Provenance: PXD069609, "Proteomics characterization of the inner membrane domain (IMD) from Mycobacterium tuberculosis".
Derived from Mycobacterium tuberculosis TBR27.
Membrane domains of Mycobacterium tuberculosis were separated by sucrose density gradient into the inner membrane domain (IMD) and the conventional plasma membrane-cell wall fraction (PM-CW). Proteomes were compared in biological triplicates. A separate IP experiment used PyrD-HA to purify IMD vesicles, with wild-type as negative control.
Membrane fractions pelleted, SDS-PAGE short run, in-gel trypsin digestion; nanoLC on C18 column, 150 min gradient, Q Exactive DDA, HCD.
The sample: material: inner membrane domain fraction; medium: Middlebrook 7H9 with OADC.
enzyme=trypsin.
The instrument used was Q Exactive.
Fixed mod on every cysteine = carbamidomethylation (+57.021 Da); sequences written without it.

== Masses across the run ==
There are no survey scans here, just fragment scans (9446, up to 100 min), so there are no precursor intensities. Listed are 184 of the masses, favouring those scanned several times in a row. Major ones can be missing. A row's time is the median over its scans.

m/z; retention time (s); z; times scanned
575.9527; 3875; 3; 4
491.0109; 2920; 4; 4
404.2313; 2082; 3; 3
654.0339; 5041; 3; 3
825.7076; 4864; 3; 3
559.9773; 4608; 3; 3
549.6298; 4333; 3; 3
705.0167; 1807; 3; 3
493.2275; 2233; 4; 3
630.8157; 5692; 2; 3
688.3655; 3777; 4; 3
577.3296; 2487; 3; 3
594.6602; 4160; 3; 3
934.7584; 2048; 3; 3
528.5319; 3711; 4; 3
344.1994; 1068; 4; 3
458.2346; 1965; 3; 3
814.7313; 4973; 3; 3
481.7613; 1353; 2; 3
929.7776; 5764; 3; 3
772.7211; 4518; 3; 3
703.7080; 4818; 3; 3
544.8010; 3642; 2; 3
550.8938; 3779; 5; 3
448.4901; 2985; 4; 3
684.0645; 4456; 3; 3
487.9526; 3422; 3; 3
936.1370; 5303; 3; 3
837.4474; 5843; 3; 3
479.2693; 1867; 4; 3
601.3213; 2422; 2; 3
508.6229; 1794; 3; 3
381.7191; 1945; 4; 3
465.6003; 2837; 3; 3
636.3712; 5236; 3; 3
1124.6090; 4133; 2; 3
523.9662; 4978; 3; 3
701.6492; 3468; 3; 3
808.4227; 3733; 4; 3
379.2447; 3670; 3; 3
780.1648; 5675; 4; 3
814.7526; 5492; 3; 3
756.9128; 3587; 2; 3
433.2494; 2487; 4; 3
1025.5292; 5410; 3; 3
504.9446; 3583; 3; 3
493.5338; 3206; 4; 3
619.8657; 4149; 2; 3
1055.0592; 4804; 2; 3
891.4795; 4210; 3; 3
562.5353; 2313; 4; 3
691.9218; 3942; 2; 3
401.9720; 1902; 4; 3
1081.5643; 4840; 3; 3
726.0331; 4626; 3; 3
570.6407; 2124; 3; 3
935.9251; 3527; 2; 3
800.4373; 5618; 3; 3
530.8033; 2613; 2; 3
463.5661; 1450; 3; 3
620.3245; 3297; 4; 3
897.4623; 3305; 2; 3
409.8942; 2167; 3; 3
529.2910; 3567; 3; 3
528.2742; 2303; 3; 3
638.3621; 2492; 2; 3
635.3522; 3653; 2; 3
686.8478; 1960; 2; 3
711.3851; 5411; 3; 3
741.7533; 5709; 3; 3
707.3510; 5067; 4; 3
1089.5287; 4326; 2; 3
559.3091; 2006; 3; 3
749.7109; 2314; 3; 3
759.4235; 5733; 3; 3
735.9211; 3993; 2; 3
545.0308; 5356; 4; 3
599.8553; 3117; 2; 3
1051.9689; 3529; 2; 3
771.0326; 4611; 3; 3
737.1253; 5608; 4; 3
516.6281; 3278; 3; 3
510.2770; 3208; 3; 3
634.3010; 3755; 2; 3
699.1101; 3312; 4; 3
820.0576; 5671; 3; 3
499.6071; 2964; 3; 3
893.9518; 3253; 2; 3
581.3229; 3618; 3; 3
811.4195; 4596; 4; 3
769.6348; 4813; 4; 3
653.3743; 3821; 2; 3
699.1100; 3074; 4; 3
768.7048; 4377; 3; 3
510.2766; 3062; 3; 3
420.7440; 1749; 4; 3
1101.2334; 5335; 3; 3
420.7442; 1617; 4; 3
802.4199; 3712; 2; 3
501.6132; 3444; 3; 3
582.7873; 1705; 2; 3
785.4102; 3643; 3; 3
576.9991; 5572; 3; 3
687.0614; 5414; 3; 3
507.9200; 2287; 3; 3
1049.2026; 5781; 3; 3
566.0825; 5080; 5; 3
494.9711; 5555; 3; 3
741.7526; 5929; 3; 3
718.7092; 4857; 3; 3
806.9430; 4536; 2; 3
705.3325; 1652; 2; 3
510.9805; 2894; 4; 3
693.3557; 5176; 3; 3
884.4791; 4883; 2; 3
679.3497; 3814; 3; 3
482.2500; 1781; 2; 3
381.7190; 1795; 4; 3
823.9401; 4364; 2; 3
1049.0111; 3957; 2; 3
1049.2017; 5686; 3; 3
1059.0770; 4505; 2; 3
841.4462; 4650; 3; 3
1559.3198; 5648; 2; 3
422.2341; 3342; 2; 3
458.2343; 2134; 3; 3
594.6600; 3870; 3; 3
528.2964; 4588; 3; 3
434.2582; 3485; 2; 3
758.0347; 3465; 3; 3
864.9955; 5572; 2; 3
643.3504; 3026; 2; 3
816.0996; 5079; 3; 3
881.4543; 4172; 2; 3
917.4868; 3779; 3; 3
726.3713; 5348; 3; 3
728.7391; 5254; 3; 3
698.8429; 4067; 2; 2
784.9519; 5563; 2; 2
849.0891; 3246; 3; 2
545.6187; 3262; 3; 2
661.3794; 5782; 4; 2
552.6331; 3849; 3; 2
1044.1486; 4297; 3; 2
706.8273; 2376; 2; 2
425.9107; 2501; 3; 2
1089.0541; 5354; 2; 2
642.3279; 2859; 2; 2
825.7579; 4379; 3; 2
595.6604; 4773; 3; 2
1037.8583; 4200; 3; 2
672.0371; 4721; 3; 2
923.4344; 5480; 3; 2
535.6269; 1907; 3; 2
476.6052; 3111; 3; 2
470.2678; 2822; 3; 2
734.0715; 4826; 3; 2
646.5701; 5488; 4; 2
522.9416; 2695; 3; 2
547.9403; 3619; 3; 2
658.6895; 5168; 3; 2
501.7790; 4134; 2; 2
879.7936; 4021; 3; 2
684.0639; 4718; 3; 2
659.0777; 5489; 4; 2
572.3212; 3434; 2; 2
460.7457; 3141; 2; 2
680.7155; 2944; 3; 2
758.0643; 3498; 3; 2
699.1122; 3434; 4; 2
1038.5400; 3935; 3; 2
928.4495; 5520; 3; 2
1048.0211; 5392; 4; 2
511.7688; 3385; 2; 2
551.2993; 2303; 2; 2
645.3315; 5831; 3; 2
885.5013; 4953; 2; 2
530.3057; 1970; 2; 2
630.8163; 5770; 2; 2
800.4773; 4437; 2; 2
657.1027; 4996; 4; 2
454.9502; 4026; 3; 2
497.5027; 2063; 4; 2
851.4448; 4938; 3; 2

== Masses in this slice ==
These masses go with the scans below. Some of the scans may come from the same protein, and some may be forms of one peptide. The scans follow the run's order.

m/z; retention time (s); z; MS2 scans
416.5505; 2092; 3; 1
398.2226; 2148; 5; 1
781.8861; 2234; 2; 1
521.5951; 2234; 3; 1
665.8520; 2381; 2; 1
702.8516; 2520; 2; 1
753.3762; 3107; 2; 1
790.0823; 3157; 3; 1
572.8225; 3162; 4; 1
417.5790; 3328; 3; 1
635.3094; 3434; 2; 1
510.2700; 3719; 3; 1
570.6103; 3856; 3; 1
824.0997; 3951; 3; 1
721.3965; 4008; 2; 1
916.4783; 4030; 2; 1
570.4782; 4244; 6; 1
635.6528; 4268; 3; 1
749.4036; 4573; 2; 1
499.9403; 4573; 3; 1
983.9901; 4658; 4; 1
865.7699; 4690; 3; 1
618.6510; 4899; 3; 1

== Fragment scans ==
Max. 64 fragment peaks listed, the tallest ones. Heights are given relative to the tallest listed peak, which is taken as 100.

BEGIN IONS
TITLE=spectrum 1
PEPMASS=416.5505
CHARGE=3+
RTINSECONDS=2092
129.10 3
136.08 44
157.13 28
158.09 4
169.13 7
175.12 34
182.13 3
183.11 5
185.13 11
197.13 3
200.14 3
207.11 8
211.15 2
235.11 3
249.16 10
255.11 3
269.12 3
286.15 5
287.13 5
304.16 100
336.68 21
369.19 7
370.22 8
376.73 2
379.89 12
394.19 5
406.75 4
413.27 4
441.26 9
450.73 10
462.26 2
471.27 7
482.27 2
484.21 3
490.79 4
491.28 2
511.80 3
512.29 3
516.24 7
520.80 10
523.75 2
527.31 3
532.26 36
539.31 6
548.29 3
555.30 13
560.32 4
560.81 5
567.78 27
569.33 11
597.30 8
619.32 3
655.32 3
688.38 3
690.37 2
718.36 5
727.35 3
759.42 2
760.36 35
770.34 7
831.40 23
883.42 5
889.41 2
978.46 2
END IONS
Explained peaks: 304.16 is y(2); 136.08 is Imm-Y; 532.26 is y(8)++; 175.12 is y(1); 157.13 is a(2); 567.78 is y(9)++; 336.68 is y(5)++; 185.13 is b(2); 450.73 is y(7)++; 207.11 is internal AY-CO; 369.19 is internal DRP; 516.24 is y(4); 770.34 is y(6)-NH3; 287.13 is y(2)-NH3; 286.15 is y(2)-H2O; 394.19 is y(6)++; 883.42 is y(7)-NH3; 158.09 is y(1)-NH3; 235.11 is internal AY; 655.32 is y(5)-NH3; 484.21 is internal DRPD; 548.29 is internal YLDR; 482.27 is internal LDRP; 523.75 is y(8)-NH3++
Candidates:
- LAYLDRPDER	99%

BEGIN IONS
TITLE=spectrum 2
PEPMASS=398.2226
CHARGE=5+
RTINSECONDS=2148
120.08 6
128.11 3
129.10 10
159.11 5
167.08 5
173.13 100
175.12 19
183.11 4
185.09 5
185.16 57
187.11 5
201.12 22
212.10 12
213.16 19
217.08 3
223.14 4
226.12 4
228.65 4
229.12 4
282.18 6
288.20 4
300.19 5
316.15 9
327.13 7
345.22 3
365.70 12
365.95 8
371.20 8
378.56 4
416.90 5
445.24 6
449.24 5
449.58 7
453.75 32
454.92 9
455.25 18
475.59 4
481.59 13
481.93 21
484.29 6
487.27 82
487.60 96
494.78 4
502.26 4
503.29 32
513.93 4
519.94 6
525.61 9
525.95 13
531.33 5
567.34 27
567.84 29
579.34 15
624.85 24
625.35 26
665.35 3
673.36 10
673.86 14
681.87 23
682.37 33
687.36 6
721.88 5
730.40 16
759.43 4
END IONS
Explained peaks: 173.13 is internal SL-CO; 487.60 is y(13)+++ M+1; 487.27 is y(13)+++; 185.16 is a(2); 682.37 is y(12)++ M+1; 453.75 is y(8)++; 503.29 is y(9)++; 567.84 is y(10)++ M+1; 567.34 is y(10)++; 625.35 is b(6); 624.85 is y(11)++; 681.87 is y(12)++; 201.12 is internal SL; 213.16 is b(2); 175.12 is y(1); 730.40 is y(13)++; 579.34 is y(5); 673.86 is y(12)-NH3++ M+1; 525.95 is y(14)+++ M+1; 212.10 is internal PN; 673.36 is y(12)-NH3++; 454.92 is y(12)+++; 316.15 is internal SLD; 525.61 is y(14)+++; 327.13 is internal DPN; 282.18 is b(3)-H2O; 445.24 is y(8)-NH3++; 187.11 is internal VS; 721.88 is y(13)-NH3++; 300.19 is b(3); 159.11 is internal VS-CO; 416.90 is y(11)+++; 494.78 is y(9)-NH3++; 378.56 is y(10)+++; 288.20 is y(2); 183.11 is internal SL-H2O; 229.12 is internal LD; 345.22 is y(3)
Candidates:
- LVSLDPNDKVNGRPHGLR	99%

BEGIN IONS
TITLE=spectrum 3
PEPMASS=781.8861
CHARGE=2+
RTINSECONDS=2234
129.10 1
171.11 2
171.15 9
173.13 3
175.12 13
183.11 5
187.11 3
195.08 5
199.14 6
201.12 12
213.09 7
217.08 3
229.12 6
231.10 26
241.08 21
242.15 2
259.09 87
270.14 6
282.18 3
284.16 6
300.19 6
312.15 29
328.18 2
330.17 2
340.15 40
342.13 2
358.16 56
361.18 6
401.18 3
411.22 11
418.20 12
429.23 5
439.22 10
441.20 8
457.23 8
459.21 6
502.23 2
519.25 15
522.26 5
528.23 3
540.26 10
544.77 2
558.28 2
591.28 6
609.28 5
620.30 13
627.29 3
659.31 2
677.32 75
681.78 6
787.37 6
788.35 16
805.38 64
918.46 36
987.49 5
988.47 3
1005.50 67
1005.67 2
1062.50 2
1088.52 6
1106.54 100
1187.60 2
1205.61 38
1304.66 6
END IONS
Explained peaks: 1106.54 is y(11); 259.09 is b(2); 677.32 is y(7); 1005.50 is y(10); 805.38 is y(8); 358.16 is b(3); 340.15 is b(3)-H2O; 1205.61 is y(12); 918.46 is y(9); 231.10 is a(2); 241.08 is b(2)-H2O; 788.35 is y(8)-NH3; 519.25 is y(5); 620.30 is y(6); 175.12 is y(1); 418.20 is y(4); 201.12 is internal VT; 540.26 is b(5)-H2O; 439.22 is b(4)-H2O; 171.15 is internal VV-CO; 457.23 is b(4); 199.14 is internal VV; 361.18 is y(3); 229.12 is internal EV; 300.19 is internal VVT; 787.37 is y(8)-H2O; 183.11 is internal VT-H2O; 429.23 is a(4); 987.49 is y(10)-H2O; 627.29 is b(6)-H2O; 282.18 is internal VVT-H2O; 988.47 is y(10)-NH3; 173.13 is internal VT-CO; 401.18 is y(4)-NH3; 502.23 is y(5)-NH3; 242.15 is internal LQ; 659.31 is y(7)-H2O; 558.28 is b(5); 328.18 is internal EVV; 1187.60 is y(12)-H2O; 544.77 is y(11)-H2O++; 330.17 is a(3)
Candidates:
- EEVVTSLQGTTGGER	99%

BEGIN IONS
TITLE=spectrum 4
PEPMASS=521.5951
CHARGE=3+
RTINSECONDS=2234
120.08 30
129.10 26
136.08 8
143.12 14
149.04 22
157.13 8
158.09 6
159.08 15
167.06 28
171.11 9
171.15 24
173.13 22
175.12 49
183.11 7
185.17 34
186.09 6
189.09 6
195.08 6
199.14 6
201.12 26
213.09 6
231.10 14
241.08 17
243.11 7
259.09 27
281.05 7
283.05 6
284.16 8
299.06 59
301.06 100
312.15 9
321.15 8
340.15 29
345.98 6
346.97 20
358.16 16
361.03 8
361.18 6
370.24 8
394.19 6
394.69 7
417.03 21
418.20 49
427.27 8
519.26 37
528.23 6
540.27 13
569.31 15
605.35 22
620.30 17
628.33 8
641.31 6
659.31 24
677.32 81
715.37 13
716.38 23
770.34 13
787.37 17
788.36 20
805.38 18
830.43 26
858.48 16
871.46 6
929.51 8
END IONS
Same neutral mass as scan 3, in a different charge state and at about the same time. The peaks in common include that scan's b(3), y(1), y(3), y(4), y(5), y(6), y(7) and y(8).
Explained peaks: 677.32 is y(7); 418.20 is y(4); 175.12 is y(1); 519.26 is y(5); 340.15 is b(3)-H2O; 259.09 is b(2); 659.31 is y(7)-H2O; 788.36 is y(8)-NH3; 805.38 is y(8); 241.08 is b(2)-H2O; 787.37 is y(8)-H2O; 620.30 is y(6); 358.16 is b(3); 231.10 is a(2); 540.27 is b(5)-H2O; 361.18 is y(3); 394.19 is y(8)-H2O++; 158.09 is y(1)-NH3
Candidates:
- EEVVTSLQGTTGGER	99%

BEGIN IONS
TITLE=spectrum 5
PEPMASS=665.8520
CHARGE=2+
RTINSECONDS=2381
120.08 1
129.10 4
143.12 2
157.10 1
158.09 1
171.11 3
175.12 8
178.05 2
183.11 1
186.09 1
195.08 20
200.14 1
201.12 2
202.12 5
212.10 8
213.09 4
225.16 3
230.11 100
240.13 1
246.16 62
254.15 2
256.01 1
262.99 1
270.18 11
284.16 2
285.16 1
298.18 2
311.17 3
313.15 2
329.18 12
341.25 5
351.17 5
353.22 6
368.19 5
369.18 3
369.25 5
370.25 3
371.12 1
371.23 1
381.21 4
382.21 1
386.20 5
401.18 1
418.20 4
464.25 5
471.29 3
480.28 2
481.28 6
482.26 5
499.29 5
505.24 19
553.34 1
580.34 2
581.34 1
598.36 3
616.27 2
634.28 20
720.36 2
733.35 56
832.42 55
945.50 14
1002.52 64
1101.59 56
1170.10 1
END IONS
Explained peaks: 230.11 is b(2); 1002.52 is y(10); 246.16 is y(2); 1101.59 is y(11); 733.35 is y(7); 832.42 is y(8); 634.28 is y(6); 505.24 is y(5); 945.50 is y(9); 329.18 is b(3); 270.18 is internal VGL; 175.12 is y(1); 212.10 is b(2)-H2O; 481.28 is b(5)-H2O; 482.26 is b(5)-NH3; 386.20 is b(4); 499.29 is b(5); 464.25 is y(9)-H2O++; 202.12 is a(2); 369.25 is internal VGLV; 368.19 is b(4)-H2O; 418.20 is y(4); 129.10 is internal VG-CO; 213.09 is b(2)-NH3; 471.29 is a(5); 311.17 is b(3)-H2O; 171.11 is internal GL; 598.36 is b(6); 369.18 is b(4)-NH3; 143.12 is internal GL-CO; 580.34 is b(6)-H2O; 616.27 is y(6)-H2O; 158.09 is y(1)-NH3; 401.18 is y(4)-NH3; 581.34 is b(6)-H2O M+1; 285.16 is internal QVG; 157.10 is internal VG
Candidates:
- TQVGLVVESGDAR	99%

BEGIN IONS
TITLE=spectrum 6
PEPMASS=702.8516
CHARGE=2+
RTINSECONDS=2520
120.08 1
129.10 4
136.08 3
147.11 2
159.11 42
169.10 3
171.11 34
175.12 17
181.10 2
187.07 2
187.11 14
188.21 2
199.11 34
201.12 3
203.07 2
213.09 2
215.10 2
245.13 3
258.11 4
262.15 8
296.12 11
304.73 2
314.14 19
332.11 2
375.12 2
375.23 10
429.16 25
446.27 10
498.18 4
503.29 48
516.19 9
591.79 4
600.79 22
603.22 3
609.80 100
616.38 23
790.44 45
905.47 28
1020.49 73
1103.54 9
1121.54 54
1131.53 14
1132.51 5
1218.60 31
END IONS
Explained peaks: 609.80 is y(12)++; 1020.49 is y(10); 1121.54 is y(11); 503.29 is y(5); 790.44 is y(8); 159.11 is a(2); 199.11 is internal PT; 171.11 is internal LG; 1218.60 is y(12); 905.47 is y(9); 429.16 is internal PTDD; 616.38 is y(6); 600.79 is y(12)-H2O++; 314.14 is internal PTD; 175.12 is y(1); 187.11 is b(2); 296.12 is internal PTD-H2O; 446.27 is y(4); 375.23 is y(3); 1103.54 is y(11)-H2O; 516.19 is internal PTDDS; 262.15 is y(2); 603.22 is internal PTDDSS; 169.10 is b(2)-H2O; 201.12 is internal SL; 245.13 is y(2)-NH3; 181.10 is internal PT-H2O; 332.11 is internal TDD; 203.07 is internal DS
Candidates:
- SVPTDDSSLGALSR	99%

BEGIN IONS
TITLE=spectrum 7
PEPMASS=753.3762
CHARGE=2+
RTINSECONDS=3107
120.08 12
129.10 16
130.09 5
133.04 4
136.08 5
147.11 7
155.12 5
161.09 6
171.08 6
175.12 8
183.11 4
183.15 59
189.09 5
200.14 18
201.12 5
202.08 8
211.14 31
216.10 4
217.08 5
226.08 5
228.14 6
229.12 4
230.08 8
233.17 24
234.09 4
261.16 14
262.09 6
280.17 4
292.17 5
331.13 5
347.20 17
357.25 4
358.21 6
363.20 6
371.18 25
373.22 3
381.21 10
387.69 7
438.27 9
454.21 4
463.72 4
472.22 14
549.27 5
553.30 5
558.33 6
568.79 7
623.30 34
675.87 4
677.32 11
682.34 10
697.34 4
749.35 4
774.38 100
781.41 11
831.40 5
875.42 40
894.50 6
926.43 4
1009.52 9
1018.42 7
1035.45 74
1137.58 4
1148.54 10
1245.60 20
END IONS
Explained peaks: 774.38 is y(8); 1035.45 is y(10); 183.15 is internal PI-CO; 875.42 is y(9); 623.30 is y(12)++; 211.14 is internal PI; 371.18 is internal PIC; 233.17 is a(2); 1245.60 is y(12); 347.20 is y(3); 472.22 is internal PICT; 261.16 is b(2); 120.08 is Imm-F; 677.32 is y(7); 1148.54 is y(11); 175.12 is y(1); 387.69 is y(8)++; 1018.42 is y(10)-NH3; 358.21 is b(3); 262.09 is internal CT; 217.08 is internal DT; 189.09 is internal DT-CO; 331.13 is internal GASD; 549.27 is y(5); 216.10 is internal GAS; 234.09 is internal CT-CO; 133.04 is Imm-C(cam)
Candidates:
- LFPICTPGASDTAR	99%

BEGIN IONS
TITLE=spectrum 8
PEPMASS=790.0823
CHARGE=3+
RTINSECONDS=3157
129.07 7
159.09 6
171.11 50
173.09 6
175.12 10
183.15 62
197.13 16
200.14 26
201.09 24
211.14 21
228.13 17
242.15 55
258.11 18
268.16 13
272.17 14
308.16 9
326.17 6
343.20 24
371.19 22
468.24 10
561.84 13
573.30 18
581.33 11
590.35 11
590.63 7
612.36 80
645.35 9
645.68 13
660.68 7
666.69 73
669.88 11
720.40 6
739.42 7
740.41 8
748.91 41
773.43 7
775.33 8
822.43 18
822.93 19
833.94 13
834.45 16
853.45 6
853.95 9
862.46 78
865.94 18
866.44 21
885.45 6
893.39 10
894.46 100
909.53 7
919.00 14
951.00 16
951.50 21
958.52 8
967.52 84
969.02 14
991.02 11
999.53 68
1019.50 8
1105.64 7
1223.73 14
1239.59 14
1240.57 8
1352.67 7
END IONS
Explained peaks: 894.46 is y(17)++; 967.52 is y(19)-CH4SO++; 612.36 is y(11)++; 862.46 is y(17)-CH4SO++; 999.53 is y(19)++; 183.15 is internal PI-CO; 242.15 is b(3); 171.11 is b(2); 748.91 is y(14)++; 343.20 is a(4); 201.09 is internal AE; 371.19 is b(4); 951.50 is y(18)++ M+1; 866.44 is y(16)++ M+1; 211.14 is internal PI; 822.93 is y(15)++ M+1; 865.94 is y(16)++; 258.11 is internal GAE; 822.43 is y(15)++; 951.00 is y(18)++; 834.45 is y(16)-CH4SO++ M+1; 197.13 is internal PV; 919.00 is y(18)-CH4SO++; 1223.73 is y(11); 272.17 is y(2); 833.94 is y(16)-CH4SO++; 561.84 is y(10)++; 268.16 is internal PIG; 581.33 is b(6); 669.88 is y(12)++; 991.02 is y(19)-NH3++; 175.12 is y(1); 468.24 is b(5); 129.07 is internal GA; 1105.64 is y(10)-NH3; 739.42 is y(6)-NH3; 909.53 is y(8)-NH3; 720.40 is y(13)++; 173.09 is internal AE-CO; 885.45 is y(17)-H2O++
Candidates:
- LGAEPIGSM[+15.9949]GTDTPVAVLSQRPR	99%

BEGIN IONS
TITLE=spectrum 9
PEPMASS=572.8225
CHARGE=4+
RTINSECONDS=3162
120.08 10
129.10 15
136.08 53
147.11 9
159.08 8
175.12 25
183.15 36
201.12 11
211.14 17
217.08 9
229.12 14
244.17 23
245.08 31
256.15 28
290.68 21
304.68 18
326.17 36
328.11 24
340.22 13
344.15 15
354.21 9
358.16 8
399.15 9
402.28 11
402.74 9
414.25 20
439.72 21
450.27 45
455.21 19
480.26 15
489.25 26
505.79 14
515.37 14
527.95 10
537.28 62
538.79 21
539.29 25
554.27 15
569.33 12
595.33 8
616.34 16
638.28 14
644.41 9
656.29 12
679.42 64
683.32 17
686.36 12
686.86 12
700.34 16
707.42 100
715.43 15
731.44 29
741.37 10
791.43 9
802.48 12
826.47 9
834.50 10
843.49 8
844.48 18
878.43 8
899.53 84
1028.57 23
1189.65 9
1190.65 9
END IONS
Explained peaks: 707.42 is b(7); 899.53 is y(8); 679.42 is a(7); 450.27 is y(8)++; 326.17 is internal PLD; 731.44 is y(6); 256.15 is b(5)++; 175.12 is y(1); 1028.57 is y(9); 414.25 is b(4); 455.21 is internal PLDE; 304.68 is b(6)++; 683.32 is internal PLDEVE; 344.15 is internal DEV; 505.79 is y(9)-H2O++; 515.37 is y(4); 802.48 is y(7); 686.86 is b(13)-NH3++; 686.36 is y(12)++; 402.28 is y(3); 527.95 is y(14)+++; 354.21 is b(7)++; 402.74 is b(8)++; 644.41 is y(5); 791.43 is y(14)++; 159.08 is b(2); 358.16 is internal LDE
Candidates:
- TGVRPPVPLDEVEPASEIVKR	99%
Apparently also in the isolation window: AMLRPGDHVVIPDDAYGGTFR, charge 4, m/z 572.54; its peaks: 480.26 is y(4); 537.28 is y(5); 569.33 is b(5); 700.34 is y(6); 741.37 is b(7); 878.43 is b(8); 1189.65 is b(11)

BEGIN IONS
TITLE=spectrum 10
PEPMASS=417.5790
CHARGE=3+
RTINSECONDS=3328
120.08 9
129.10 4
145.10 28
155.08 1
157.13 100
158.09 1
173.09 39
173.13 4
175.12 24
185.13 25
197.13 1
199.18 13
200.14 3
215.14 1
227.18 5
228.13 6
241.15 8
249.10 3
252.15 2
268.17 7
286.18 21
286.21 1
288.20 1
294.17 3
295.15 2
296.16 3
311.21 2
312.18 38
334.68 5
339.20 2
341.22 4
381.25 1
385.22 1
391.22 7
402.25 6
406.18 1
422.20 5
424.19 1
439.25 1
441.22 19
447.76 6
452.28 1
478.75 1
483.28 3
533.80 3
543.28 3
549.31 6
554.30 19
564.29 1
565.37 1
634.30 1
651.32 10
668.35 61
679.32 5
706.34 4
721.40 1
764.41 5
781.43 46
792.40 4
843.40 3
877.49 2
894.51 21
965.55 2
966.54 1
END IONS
Explained peaks: 157.13 is a(2); 668.35 is y(5); 781.43 is y(6); 173.09 is internal TA; 312.18 is y(2); 145.10 is internal TA-CO; 185.13 is b(2); 175.12 is y(1); 894.51 is y(7); 286.18 is b(3); 441.22 is y(3); 554.30 is y(4); 199.18 is internal LL-CO; 651.32 is y(5)-NH3; 391.22 is y(6)++; 268.17 is b(3)-H2O; 447.76 is y(7)++; 228.13 is internal LN; 764.41 is y(6)-NH3; 334.68 is y(5)++; 227.18 is internal LL; 341.22 is internal LLN; 533.80 is y(9)++; 483.28 is y(8)++; 200.14 is internal LN-CO; 294.17 is y(2)-H2O; 295.15 is y(2)-NH3; 339.20 is b(4)-H2O; 965.55 is y(8); 877.49 is y(7)-NH3; 158.09 is y(1)-NH3; 424.19 is y(3)-NH3; 439.25 is y(7)-NH3++; 565.37 is b(6)-H2O; 452.28 is b(5)-H2O; 155.08 is internal TA-H2O; 197.13 is internal IT-H2O; 215.14 is internal IT
Candidates:
- AITALLNLEHR	99%

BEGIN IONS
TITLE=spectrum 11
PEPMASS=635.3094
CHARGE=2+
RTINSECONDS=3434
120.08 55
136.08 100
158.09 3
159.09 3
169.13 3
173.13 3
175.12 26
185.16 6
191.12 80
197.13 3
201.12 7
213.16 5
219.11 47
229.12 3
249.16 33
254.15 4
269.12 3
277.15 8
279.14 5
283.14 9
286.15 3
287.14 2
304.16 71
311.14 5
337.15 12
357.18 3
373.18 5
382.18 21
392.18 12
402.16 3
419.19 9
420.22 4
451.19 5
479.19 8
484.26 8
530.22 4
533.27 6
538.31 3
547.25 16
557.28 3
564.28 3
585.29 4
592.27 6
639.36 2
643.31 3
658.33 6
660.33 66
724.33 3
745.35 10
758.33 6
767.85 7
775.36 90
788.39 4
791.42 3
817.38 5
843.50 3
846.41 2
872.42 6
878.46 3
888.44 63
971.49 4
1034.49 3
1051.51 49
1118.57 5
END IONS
Explained peaks: 136.08 is Imm-Y; 775.36 is y(6); 191.12 is a(2); 304.16 is y(2); 660.33 is y(5); 888.44 is y(7); 120.08 is Imm-F; 1051.51 is y(8); 219.11 is b(2); 249.16 is internal YL-CO; 175.12 is y(1); 382.18 is b(3); 547.25 is y(4); 392.18 is internal YLD; 419.19 is y(3); 283.14 is internal FY-CO; 277.15 is internal YL; 201.12 is internal LD-CO; 592.27 is b(5)-H2O; 758.33 is y(6)-NH3; 311.14 is internal FY; 530.22 is y(4)-NH3; 286.15 is y(2)-H2O; 158.09 is y(1)-NH3; 357.18 is internal DLQ; 229.12 is internal LD; 402.16 is y(3)-NH3; 643.31 is y(5)-NH3; 287.14 is y(2)-NH3
Candidates:
- AFYLDLQDER	99%

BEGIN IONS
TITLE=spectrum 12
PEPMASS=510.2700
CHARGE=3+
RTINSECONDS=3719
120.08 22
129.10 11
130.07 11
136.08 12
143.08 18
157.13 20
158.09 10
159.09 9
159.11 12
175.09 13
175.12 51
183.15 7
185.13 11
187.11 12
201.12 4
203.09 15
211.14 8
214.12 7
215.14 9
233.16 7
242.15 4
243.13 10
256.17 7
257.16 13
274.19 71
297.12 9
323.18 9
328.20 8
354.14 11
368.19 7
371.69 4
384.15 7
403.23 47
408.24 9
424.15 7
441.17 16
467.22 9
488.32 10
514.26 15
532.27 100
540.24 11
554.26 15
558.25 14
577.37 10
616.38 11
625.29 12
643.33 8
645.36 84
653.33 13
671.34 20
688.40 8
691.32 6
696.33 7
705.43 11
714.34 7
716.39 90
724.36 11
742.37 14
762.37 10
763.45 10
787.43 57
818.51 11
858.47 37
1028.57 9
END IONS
Explained peaks: 532.27 is y(4); 716.39 is y(6); 645.36 is y(5); 274.19 is y(2); 787.43 is y(7); 175.12 is y(1); 403.23 is y(3); 858.47 is y(8); 157.13 is internal LA-CO; 671.34 is b(8); 143.08 is internal AA; 514.26 is y(4)-H2O; 742.37 is b(9); 558.25 is b(7); 257.16 is y(2)-NH3; 653.33 is b(8)-H2O; 159.11 is a(2); 187.11 is b(2); 185.13 is internal LA; 724.36 is b(9)-H2O; 540.24 is b(7)-H2O; 158.09 is y(1)-NH3; 243.13 is internal LE; 215.14 is internal LE-CO; 1028.57 is y(10); 323.18 is y(5)++; 256.17 is internal LAA; 214.12 is internal AAA; 242.15 is internal AGL
Candidates:
- VSEGGAGLAAALEEVR	99%

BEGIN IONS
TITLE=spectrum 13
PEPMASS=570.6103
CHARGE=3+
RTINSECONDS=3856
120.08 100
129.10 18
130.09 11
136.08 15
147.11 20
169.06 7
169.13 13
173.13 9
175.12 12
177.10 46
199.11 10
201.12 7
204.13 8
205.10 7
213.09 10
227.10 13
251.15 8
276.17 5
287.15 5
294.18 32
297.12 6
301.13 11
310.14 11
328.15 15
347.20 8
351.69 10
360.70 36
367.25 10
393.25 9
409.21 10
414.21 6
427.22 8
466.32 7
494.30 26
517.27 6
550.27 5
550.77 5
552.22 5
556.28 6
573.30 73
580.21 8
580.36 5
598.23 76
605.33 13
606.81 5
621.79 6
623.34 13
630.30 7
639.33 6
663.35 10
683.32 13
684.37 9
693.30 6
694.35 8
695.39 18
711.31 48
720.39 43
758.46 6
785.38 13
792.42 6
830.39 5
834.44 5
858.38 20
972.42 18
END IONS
Explained peaks: 120.08 is Imm-F; 598.23 is b(5)-H2O; 711.31 is b(6)-H2O; 720.39 is y(6); 360.70 is y(6)++; 294.18 is y(2); 494.30 is y(4); 147.11 is y(1); 858.38 is b(7)-H2O; 129.10 is y(1)-H2O; 972.42 is b(8)-H2O; 328.15 is internal PET; 136.08 is Imm-Y; 605.33 is y(5)-H2O; 227.10 is internal PE; 623.34 is y(5); 130.09 is y(1)-NH3; 310.14 is internal PET-H2O; 301.13 is internal YH; 199.11 is internal PE-CO; 409.21 is y(7)-NH3++; 351.69 is y(6)-H2O++; 173.13 is internal TV-CO; 393.25 is y(3); 427.22 is internal PETV; 251.15 is internal HL; 169.06 is b(2)-H2O; 201.12 is internal TV; 414.21 is internal YHL; 276.17 is y(2)-H2O; 834.44 is y(7)
Candidates:
- EGEYHLFNPETVFK	99%

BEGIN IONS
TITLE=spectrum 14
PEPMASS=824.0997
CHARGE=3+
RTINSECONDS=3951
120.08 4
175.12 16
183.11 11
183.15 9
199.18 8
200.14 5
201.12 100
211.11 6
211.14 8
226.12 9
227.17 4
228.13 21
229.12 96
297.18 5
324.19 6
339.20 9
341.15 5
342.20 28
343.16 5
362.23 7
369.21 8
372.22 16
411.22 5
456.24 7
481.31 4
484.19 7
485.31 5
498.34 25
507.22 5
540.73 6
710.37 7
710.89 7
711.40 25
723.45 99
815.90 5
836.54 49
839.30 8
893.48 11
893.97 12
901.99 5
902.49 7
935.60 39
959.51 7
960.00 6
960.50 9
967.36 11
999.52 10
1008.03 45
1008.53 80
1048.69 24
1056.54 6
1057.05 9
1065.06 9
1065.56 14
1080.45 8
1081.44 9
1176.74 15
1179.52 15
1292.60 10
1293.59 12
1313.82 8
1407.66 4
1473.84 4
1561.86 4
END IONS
Explained peaks: 201.12 is a(2); 723.45 is y(6); 229.12 is b(2); 1008.53 is y(17)++ M+1; 836.54 is y(7); 1008.03 is y(17)++; 935.60 is y(8); 342.20 is b(3); 498.34 is y(4); 1048.69 is y(9); 228.13 is internal LN; 175.12 is y(1); 1176.74 is y(10); 1065.56 is y(18)++ M+1; 893.97 is y(15)-NH3++ M+1; 893.48 is y(15)-NH3++; 999.52 is y(17)-NH3++; 226.12 is internal PQ; 1057.05 is y(18)-NH3++ M+1; 183.15 is internal LP-CO; 339.20 is internal LPQ; 1065.06 is y(18)++; 960.50 is y(16)++ M+2; 1313.82 is y(11); 199.18 is internal LL-CO; 211.14 is internal LP; 902.49 is y(15)++ M+1; 456.24 is b(4); 710.37 is y(18)+++; 959.51 is y(16)++; 362.23 is y(6)++; 324.19 is b(3)-H2O; 1056.54 is y(18)-NH3++; 960.00 is y(16)++ M+1; 211.11 is b(2)-H2O; 901.99 is y(15)++; 200.14 is internal LN-CO; 341.15 is internal PDQ; 1473.84 is y(12); 227.17 is internal LL; 481.31 is y(4)-NH3
Candidates:
- DLLNPDQNSCHQIVLPQPILR	99%

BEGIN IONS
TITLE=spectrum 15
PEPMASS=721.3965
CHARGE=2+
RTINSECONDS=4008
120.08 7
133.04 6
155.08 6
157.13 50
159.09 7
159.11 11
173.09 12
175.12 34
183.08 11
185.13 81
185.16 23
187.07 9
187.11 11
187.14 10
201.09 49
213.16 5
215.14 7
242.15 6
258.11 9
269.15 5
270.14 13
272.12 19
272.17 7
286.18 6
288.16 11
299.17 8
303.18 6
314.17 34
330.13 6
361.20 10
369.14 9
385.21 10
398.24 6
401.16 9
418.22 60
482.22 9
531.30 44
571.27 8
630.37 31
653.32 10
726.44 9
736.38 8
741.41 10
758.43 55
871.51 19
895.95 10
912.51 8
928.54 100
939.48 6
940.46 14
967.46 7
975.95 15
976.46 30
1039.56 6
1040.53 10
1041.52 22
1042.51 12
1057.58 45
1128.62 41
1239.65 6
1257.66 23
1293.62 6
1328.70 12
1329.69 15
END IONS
Explained peaks: 928.54 is y(8); 185.13 is b(2); 418.22 is y(3); 758.43 is y(6); 157.13 is a(2); 201.09 is internal AE; 1057.58 is y(9); 531.30 is y(4); 1128.62 is y(10); 175.12 is y(1); 314.17 is b(3); 630.37 is y(5); 185.16 is internal VL-CO; 1257.66 is y(11); 272.12 is internal AEA; 871.51 is y(7); 1329.69 is y(12) M+1; 1328.70 is y(12); 173.09 is internal AE-CO; 183.08 is internal AE-H2O; 385.21 is b(4); 361.20 is y(2); 741.41 is y(6)-NH3; 401.16 is internal AEAE; 187.07 is internal EG; 258.11 is internal AEG; 299.17 is internal GLQ; 571.27 is b(6); 159.09 is Imm-W; 1039.56 is y(9)-H2O; 330.13 is internal EAE; 1239.65 is y(11)-H2O; 398.24 is internal GLQV; 242.15 is internal LQ; 286.18 is a(3); 213.16 is internal VL
Candidates:
- IAEAEGLQVLGWR	99%

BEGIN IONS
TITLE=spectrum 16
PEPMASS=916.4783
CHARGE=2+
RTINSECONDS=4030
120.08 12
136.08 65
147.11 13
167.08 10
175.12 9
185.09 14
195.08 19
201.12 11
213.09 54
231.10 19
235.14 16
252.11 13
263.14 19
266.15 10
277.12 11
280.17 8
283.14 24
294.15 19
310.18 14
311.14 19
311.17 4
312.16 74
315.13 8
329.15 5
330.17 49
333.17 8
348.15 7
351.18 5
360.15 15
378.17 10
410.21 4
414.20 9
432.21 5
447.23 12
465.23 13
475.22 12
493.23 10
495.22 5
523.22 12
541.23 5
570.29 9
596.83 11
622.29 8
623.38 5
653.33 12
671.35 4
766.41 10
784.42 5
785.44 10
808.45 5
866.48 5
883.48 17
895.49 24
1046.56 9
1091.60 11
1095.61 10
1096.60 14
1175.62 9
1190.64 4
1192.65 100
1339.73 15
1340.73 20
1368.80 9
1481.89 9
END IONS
Explained peaks: 1192.65 is y(11); 312.16 is b(3)-H2O; 136.08 is Imm-Y; 213.09 is b(2)-H2O; 330.17 is b(3); 283.14 is internal YF-CO; 895.49 is y(8); 1340.73 is y(12) M+1; 311.14 is internal YF; 231.10 is b(2); 263.14 is internal VY; 235.14 is internal VY-CO; 1339.73 is y(12); 310.18 is y(2); 1096.60 is y(10) M+1; 185.09 is internal PS; 465.23 is a(4); 147.11 is y(1); 475.22 is b(4)-H2O; 120.08 is Imm-F; 596.83 is y(11)++; 201.12 is internal TV; 1095.61 is y(10); 493.23 is b(4); 167.08 is internal PS-H2O; 570.29 is internal PSLSGQ; 622.29 is b(5)-H2O; 623.38 is y(5); 808.45 is y(7); 495.22 is internal YFPS; 311.17 is y(2) M+1; 410.21 is internal VYF
Candidates:
- ETVYFPSLSGQTLVYK	99%

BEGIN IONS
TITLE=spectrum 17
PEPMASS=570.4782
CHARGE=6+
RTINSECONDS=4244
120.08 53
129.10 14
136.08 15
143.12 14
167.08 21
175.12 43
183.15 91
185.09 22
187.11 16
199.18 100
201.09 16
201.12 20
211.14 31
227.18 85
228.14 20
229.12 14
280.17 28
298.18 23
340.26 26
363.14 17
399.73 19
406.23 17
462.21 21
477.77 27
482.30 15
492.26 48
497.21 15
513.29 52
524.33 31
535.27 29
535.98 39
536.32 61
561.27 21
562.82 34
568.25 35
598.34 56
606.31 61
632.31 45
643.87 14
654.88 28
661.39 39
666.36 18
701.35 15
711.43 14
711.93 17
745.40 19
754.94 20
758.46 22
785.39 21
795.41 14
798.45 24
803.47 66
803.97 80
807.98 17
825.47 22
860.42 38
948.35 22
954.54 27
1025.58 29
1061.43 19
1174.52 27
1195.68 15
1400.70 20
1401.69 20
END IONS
Explained peaks: 199.18 is a(2); 183.15 is internal PI-CO; 227.18 is b(2); 803.97 is y(15)++ M+1; 803.47 is y(15)++; 536.32 is y(15)+++ M+1; 598.34 is y(11)++; 513.29 is y(9)++; 175.12 is y(1); 535.98 is y(15)+++; 661.39 is y(5); 562.82 is y(10)++; 524.33 is y(4); 211.14 is internal PI; 1025.58 is y(9); 654.88 is y(12)++; 280.17 is internal IPS-H2O; 477.77 is y(8)++; 954.54 is y(8); 340.26 is b(3); 798.45 is y(6); 298.18 is internal IPS; 185.09 is internal PS; 167.08 is internal PS-H2O; 1401.69 is b(12) M+1; 228.14 is internal VAG; 201.12 is internal LS; 1400.70 is b(12); 754.94 is y(14)++; 399.73 is y(6)++; 711.93 is y(13)++ M+1; 482.30 is internal PSLLA; 1195.68 is y(11); 711.43 is y(13)++
Candidates:
- IIILSDRESDEEMAPIPSLLAVAGVHHHLVR	99%

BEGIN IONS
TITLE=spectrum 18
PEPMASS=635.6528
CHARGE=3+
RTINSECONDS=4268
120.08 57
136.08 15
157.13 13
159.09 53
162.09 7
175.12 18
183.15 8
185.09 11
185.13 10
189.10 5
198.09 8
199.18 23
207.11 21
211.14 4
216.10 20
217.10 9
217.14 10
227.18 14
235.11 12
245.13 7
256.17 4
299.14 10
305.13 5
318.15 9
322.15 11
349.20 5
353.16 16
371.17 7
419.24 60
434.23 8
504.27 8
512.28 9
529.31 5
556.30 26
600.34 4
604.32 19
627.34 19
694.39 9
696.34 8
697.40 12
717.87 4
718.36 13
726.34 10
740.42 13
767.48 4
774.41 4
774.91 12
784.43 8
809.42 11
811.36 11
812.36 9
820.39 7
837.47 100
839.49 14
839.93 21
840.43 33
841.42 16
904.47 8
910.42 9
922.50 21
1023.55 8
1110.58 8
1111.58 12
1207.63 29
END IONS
Explained peaks: 837.47 is y(7); 419.24 is y(3); 120.08 is Imm-F; 159.09 is Imm-W; 1207.63 is y(10); 556.30 is y(4); 207.11 is a(2); 216.10 is internal TN; 604.32 is y(10)++; 627.34 is y(5); 175.12 is y(1); 353.16 is internal PSW-H2O; 740.42 is y(6); 157.13 is internal LA-CO; 235.11 is b(2); 185.09 is internal PS; 185.13 is internal LA; 217.14 is internal FP-CO; 512.28 is y(8)++; 217.10 is b(2)-H2O; 318.15 is b(3)-H2O; 183.15 is internal PL-CO; 1023.55 is y(8); 1110.58 is y(9); 198.09 is internal TN-H2O; 245.13 is internal FP; 371.17 is internal PSW; 211.14 is internal PL
Candidates:
- FSTNTFPSWPLAHPFR	99%

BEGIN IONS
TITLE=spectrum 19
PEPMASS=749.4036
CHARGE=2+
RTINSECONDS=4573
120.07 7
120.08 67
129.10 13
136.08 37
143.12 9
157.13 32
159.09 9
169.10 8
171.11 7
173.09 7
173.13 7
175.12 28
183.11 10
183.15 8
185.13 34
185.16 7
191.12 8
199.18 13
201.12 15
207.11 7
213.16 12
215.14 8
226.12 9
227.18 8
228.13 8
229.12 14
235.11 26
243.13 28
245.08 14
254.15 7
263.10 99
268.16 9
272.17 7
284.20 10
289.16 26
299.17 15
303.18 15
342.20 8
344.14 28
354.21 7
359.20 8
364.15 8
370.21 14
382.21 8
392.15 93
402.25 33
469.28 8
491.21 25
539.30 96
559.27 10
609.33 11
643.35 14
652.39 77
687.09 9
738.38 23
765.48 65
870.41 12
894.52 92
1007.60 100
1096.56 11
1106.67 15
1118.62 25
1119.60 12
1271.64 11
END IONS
Explained peaks: 1007.60 is y(9); 263.10 is b(2); 539.30 is y(5); 392.15 is b(3); 894.52 is y(8); 652.39 is y(6); 120.08 is Imm-F; 765.48 is y(7); 402.25 is y(4); 344.14 is internal DEV; 175.12 is y(1); 243.13 is internal LE; 235.11 is a(2); 289.16 is y(3); 491.21 is b(4); 201.12 is internal EV-CO; 1106.67 is y(10); 245.08 is internal DE; 229.12 is internal EV; 199.18 is internal LL-CO; 213.16 is internal VL; 1096.56 is b(9); 143.12 is internal LG-CO; 228.13 is internal LGG; 364.15 is a(3); 215.14 is internal LE-CO; 342.20 is internal EVL; 227.18 is internal LL; 185.16 is internal VL-CO; 171.11 is internal LG
Candidates:
- FDEVLELLHLGGR	99%

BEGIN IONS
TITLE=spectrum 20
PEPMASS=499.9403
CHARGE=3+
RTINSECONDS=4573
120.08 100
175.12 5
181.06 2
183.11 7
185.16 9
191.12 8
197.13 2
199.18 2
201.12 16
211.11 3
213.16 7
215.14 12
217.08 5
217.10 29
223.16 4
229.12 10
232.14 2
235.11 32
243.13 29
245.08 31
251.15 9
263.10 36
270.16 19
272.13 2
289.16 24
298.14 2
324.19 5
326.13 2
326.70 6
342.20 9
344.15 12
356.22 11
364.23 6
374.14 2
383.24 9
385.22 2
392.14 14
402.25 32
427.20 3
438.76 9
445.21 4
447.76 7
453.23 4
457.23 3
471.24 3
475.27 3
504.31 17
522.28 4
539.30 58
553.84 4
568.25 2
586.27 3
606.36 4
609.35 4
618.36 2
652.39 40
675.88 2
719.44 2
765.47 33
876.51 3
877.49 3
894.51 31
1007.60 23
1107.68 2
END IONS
The same neutral mass as scan 19, at another charge and at about the same time. Recurring here: that scan's y(1), y(3), y(4), y(5), y(6), y(7), y(8) and y(9).
Explained peaks: 120.08 is Imm-F; 539.30 is y(5); 652.39 is y(6); 263.10 is b(2); 765.47 is y(7); 235.11 is a(2); 402.25 is y(4); 245.08 is internal DE; 894.51 is y(8); 243.13 is internal LE; 289.16 is y(3); 1007.60 is y(9); 270.16 is y(5)++; 504.31 is y(9)++; 201.12 is internal EV-CO; 392.14 is b(3); 344.15 is internal DEV; 215.14 is internal LE-CO; 356.22 is internal LEL; 229.12 is internal EV; 383.24 is y(7)++; 185.16 is internal VL-CO; 251.15 is internal LH; 438.76 is y(8)-H2O++; 342.20 is internal EVL; 213.16 is internal VL; 447.76 is y(8)++; 326.70 is y(6)++; 364.23 is internal LLH; 175.12 is y(1); 217.08 is internal DE-CO; 324.19 is internal EVL-H2O; 553.84 is y(10)++; 609.35 is y(11)-H2O++; 223.16 is internal LH-CO; 522.28 is y(5)-NH3; 471.24 is internal EVLE; 876.51 is y(8)-H2O; 211.11 is internal EV-H2O; 457.23 is internal DEVL; 877.49 is y(8)-NH3; 618.36 is y(11)++; 675.88 is y(12)++; 374.14 is b(3)-H2O; 385.22 is y(4)-NH3; 326.13 is internal DEV-H2O; 232.14 is y(2); 272.13 is y(3)-NH3
Candidates:
- FDEVLELLHLGGR	99%

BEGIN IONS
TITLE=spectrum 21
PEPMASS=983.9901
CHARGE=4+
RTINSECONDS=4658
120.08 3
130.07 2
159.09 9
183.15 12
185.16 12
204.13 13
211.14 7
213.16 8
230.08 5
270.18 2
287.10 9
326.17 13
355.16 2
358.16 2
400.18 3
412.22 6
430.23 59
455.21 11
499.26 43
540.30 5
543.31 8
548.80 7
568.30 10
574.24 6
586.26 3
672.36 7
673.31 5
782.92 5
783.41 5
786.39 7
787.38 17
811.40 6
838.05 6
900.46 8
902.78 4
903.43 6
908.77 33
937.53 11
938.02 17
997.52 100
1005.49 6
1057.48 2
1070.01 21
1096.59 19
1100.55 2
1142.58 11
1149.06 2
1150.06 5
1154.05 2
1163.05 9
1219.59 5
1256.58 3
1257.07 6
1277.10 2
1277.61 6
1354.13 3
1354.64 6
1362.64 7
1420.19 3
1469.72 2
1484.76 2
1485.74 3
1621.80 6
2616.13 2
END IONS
Explained peaks: 997.52 is y(9); 430.23 is y(4); 499.26 is y(9)++; 908.77 is b(24)+++; 1070.01 is b(19)++; 1096.59 is y(10); 787.38 is y(7); 204.13 is y(2); 326.17 is internal PLD; 185.16 is a(2); 183.15 is internal PL-CO; 455.21 is internal PLDE; 568.30 is internal PLDEL; 1163.05 is b(20)++; 159.09 is Imm-W; 287.10 is internal DNG; 543.31 is y(5); 213.16 is b(2); 900.46 is y(8); 211.14 is internal PL; 1362.64 is b(24)++; 548.80 is y(10)++; 672.36 is y(6); 786.39 is b(7); 1005.49 is b(18)++; 1621.80 is b(15); 1277.61 is b(22)++ M+1; 412.22 is y(4)-H2O; 1354.64 is b(24)-NH3++ M+1; 811.40 is b(15)++; 673.31 is b(6); 1219.59 is b(21)++; 230.08 is internal DN; 400.18 is internal LDNG; 1354.13 is b(24)-NH3++; 1485.74 is b(14) M+1; 358.16 is internal LDE; 270.18 is internal GLV; 1277.10 is b(22)++; 1100.55 is b(10); 1484.76 is b(14); 1154.05 is b(20)-H2O++
Candidates:
- IVSDEEIKADLAAEHPYQEWLDNGLVPLDELPEGK	99%

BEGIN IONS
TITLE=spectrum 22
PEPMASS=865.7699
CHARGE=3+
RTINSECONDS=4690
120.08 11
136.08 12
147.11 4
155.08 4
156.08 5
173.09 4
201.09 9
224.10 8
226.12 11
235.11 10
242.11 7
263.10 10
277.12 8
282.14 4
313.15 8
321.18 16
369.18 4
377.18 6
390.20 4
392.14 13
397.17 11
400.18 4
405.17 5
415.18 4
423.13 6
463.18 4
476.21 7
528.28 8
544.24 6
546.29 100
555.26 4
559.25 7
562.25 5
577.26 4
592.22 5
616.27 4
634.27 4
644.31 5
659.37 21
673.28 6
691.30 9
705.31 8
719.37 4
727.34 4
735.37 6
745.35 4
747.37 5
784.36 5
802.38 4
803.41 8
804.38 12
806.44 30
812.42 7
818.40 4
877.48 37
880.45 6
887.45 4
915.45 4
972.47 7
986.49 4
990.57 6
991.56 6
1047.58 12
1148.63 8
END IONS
Explained peaks: 546.29 is y(5); 877.48 is y(8); 806.44 is y(7); 659.37 is y(6); 321.18 is y(3); 392.14 is internal DFE; 804.38 is b(7); 1047.58 is y(10); 136.08 is Imm-Y; 120.08 is Imm-F; 226.12 is internal PQ; 397.17 is b(4)-H2O; 263.10 is internal DF; 235.11 is internal YA; 201.09 is b(2); 691.30 is b(6); 803.41 is y(16)-H2O++; 277.12 is internal FE; 313.15 is internal PQS; 528.28 is y(5)-H2O; 1148.63 is y(11); 224.10 is internal PGS-H2O; 972.47 is b(9); 812.42 is y(16)++; 476.21 is internal PGSYA; 242.11 is internal PGS; 673.28 is b(6)-H2O; 544.24 is b(5)-H2O; 562.25 is b(5); 405.17 is internal PGSY; 173.09 is a(2); 577.26 is internal PGSYAT; 155.08 is internal PG; 415.18 is b(4); 390.20 is internal FEL; 400.18 is internal PQSS; 282.14 is b(3)-H2O; 147.11 is y(1)
Candidates:
- EAVDFELPAPGSYATGIAFLPQSSK	99%

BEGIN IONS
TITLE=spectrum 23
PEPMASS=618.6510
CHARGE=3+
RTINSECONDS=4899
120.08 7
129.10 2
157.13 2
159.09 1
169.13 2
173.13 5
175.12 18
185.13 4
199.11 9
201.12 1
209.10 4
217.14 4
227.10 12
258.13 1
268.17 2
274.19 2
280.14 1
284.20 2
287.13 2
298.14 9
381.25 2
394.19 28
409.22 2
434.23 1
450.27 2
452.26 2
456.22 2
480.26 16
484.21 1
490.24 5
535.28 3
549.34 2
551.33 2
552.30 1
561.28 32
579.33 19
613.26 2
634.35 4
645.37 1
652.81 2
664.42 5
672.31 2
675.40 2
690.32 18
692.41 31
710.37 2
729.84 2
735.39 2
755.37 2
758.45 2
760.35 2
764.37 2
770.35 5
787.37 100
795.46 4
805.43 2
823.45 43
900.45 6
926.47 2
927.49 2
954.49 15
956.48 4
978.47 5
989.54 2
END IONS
Explained peaks: 787.37 is y(6); 823.45 is b(8); 561.28 is y(4); 692.41 is b(7); 394.19 is y(6)++; 579.33 is b(6); 690.32 is y(5); 175.12 is y(1); 480.26 is b(5); 954.49 is b(9); 227.10 is internal PE; 199.11 is internal PE-CO; 298.14 is internal PEA; 900.45 is y(7); 490.24 is y(3); 173.13 is a(2); 770.35 is y(6)-NH3; 664.42 is a(7); 185.13 is internal LA; 795.46 is a(8); 209.10 is internal AH; 409.22 is b(4); 452.26 is a(5); 672.31 is y(5)-H2O; 157.13 is internal LA-CO; 551.33 is a(6); 613.26 is internal PEAWE; 284.20 is internal AVL; 805.43 is b(8)-H2O; 287.13 is y(2)-NH3; 201.12 is b(2); 484.21 is internal PEAW; 280.14 is internal AHA; 159.09 is Imm-W; 258.13 is internal AW
Candidates:
- SLAHAVLMMIPEAWER	99%

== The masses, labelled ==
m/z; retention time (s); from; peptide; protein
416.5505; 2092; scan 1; LAYLDRPDER; gltB
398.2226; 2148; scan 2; LVSLDPNDKVNGRPHGLR; gltB
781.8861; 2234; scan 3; EEVVTSLQGTTGGER; gltB
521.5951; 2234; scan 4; EEVVTSLQGTTGGER; gltB
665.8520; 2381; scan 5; TQVGLVVESGDAR; gltB
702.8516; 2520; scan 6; SVPTDDSSLGALSR; gltB
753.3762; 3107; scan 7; LFPICTPGASDTAR; gltB
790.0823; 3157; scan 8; LGAEPIGSM[+15.9949]GTDTPVAVLSQRPR; gltB
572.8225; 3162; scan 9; TGVRPPVPLDEVEPASEIVKR; gltB
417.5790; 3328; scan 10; AITALLNLEHR; gltB
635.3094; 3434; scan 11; AFYLDLQDER; gltB
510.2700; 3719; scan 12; VSEGGAGLAAALEEVR; gltB
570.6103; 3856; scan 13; EGEYHLFNPETVFK; gltB
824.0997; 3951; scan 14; DLLNPDQNSCHQIVLPQPILR; gltB
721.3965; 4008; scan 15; IAEAEGLQVLGWR; gltB
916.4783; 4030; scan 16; ETVYFPSLSGQTLVYK; gltB
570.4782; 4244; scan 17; IIILSDRESDEEMAPIPSLLAVAGVHHHLVR; gltB
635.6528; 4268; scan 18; FSTNTFPSWPLAHPFR; gltB
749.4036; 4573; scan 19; FDEVLELLHLGGR; gltB
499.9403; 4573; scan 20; FDEVLELLHLGGR; gltB
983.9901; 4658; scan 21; IVSDEEIKADLAAEHPYQEWLDNGLVPLDELPEGK; gltB
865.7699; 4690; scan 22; EAVDFELPAPGSYATGIAFLPQSSK; gltB
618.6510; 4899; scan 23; SLAHAVLMMIPEAWER; gltB

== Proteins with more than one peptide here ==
- Scans 1, 2, 3, 4, 5, 6, 7, 8, 9, 10, 11, 12, 13, 14, 15, 16, 17, 18, 19, 20, 21, 22 and 23: 21 peptides of Glutamate synthase [NADPH] large chain (gltB, P96218). These scans cover residues 38-48, 74-98, 110-136, 183-198, 208-217, 229-244, 283-325, 420-454, 487-509, 532-567, 574-591, 601-616, 629-659, 664-676, 790-799, 815-828 and 866-886 of its 1527 residues.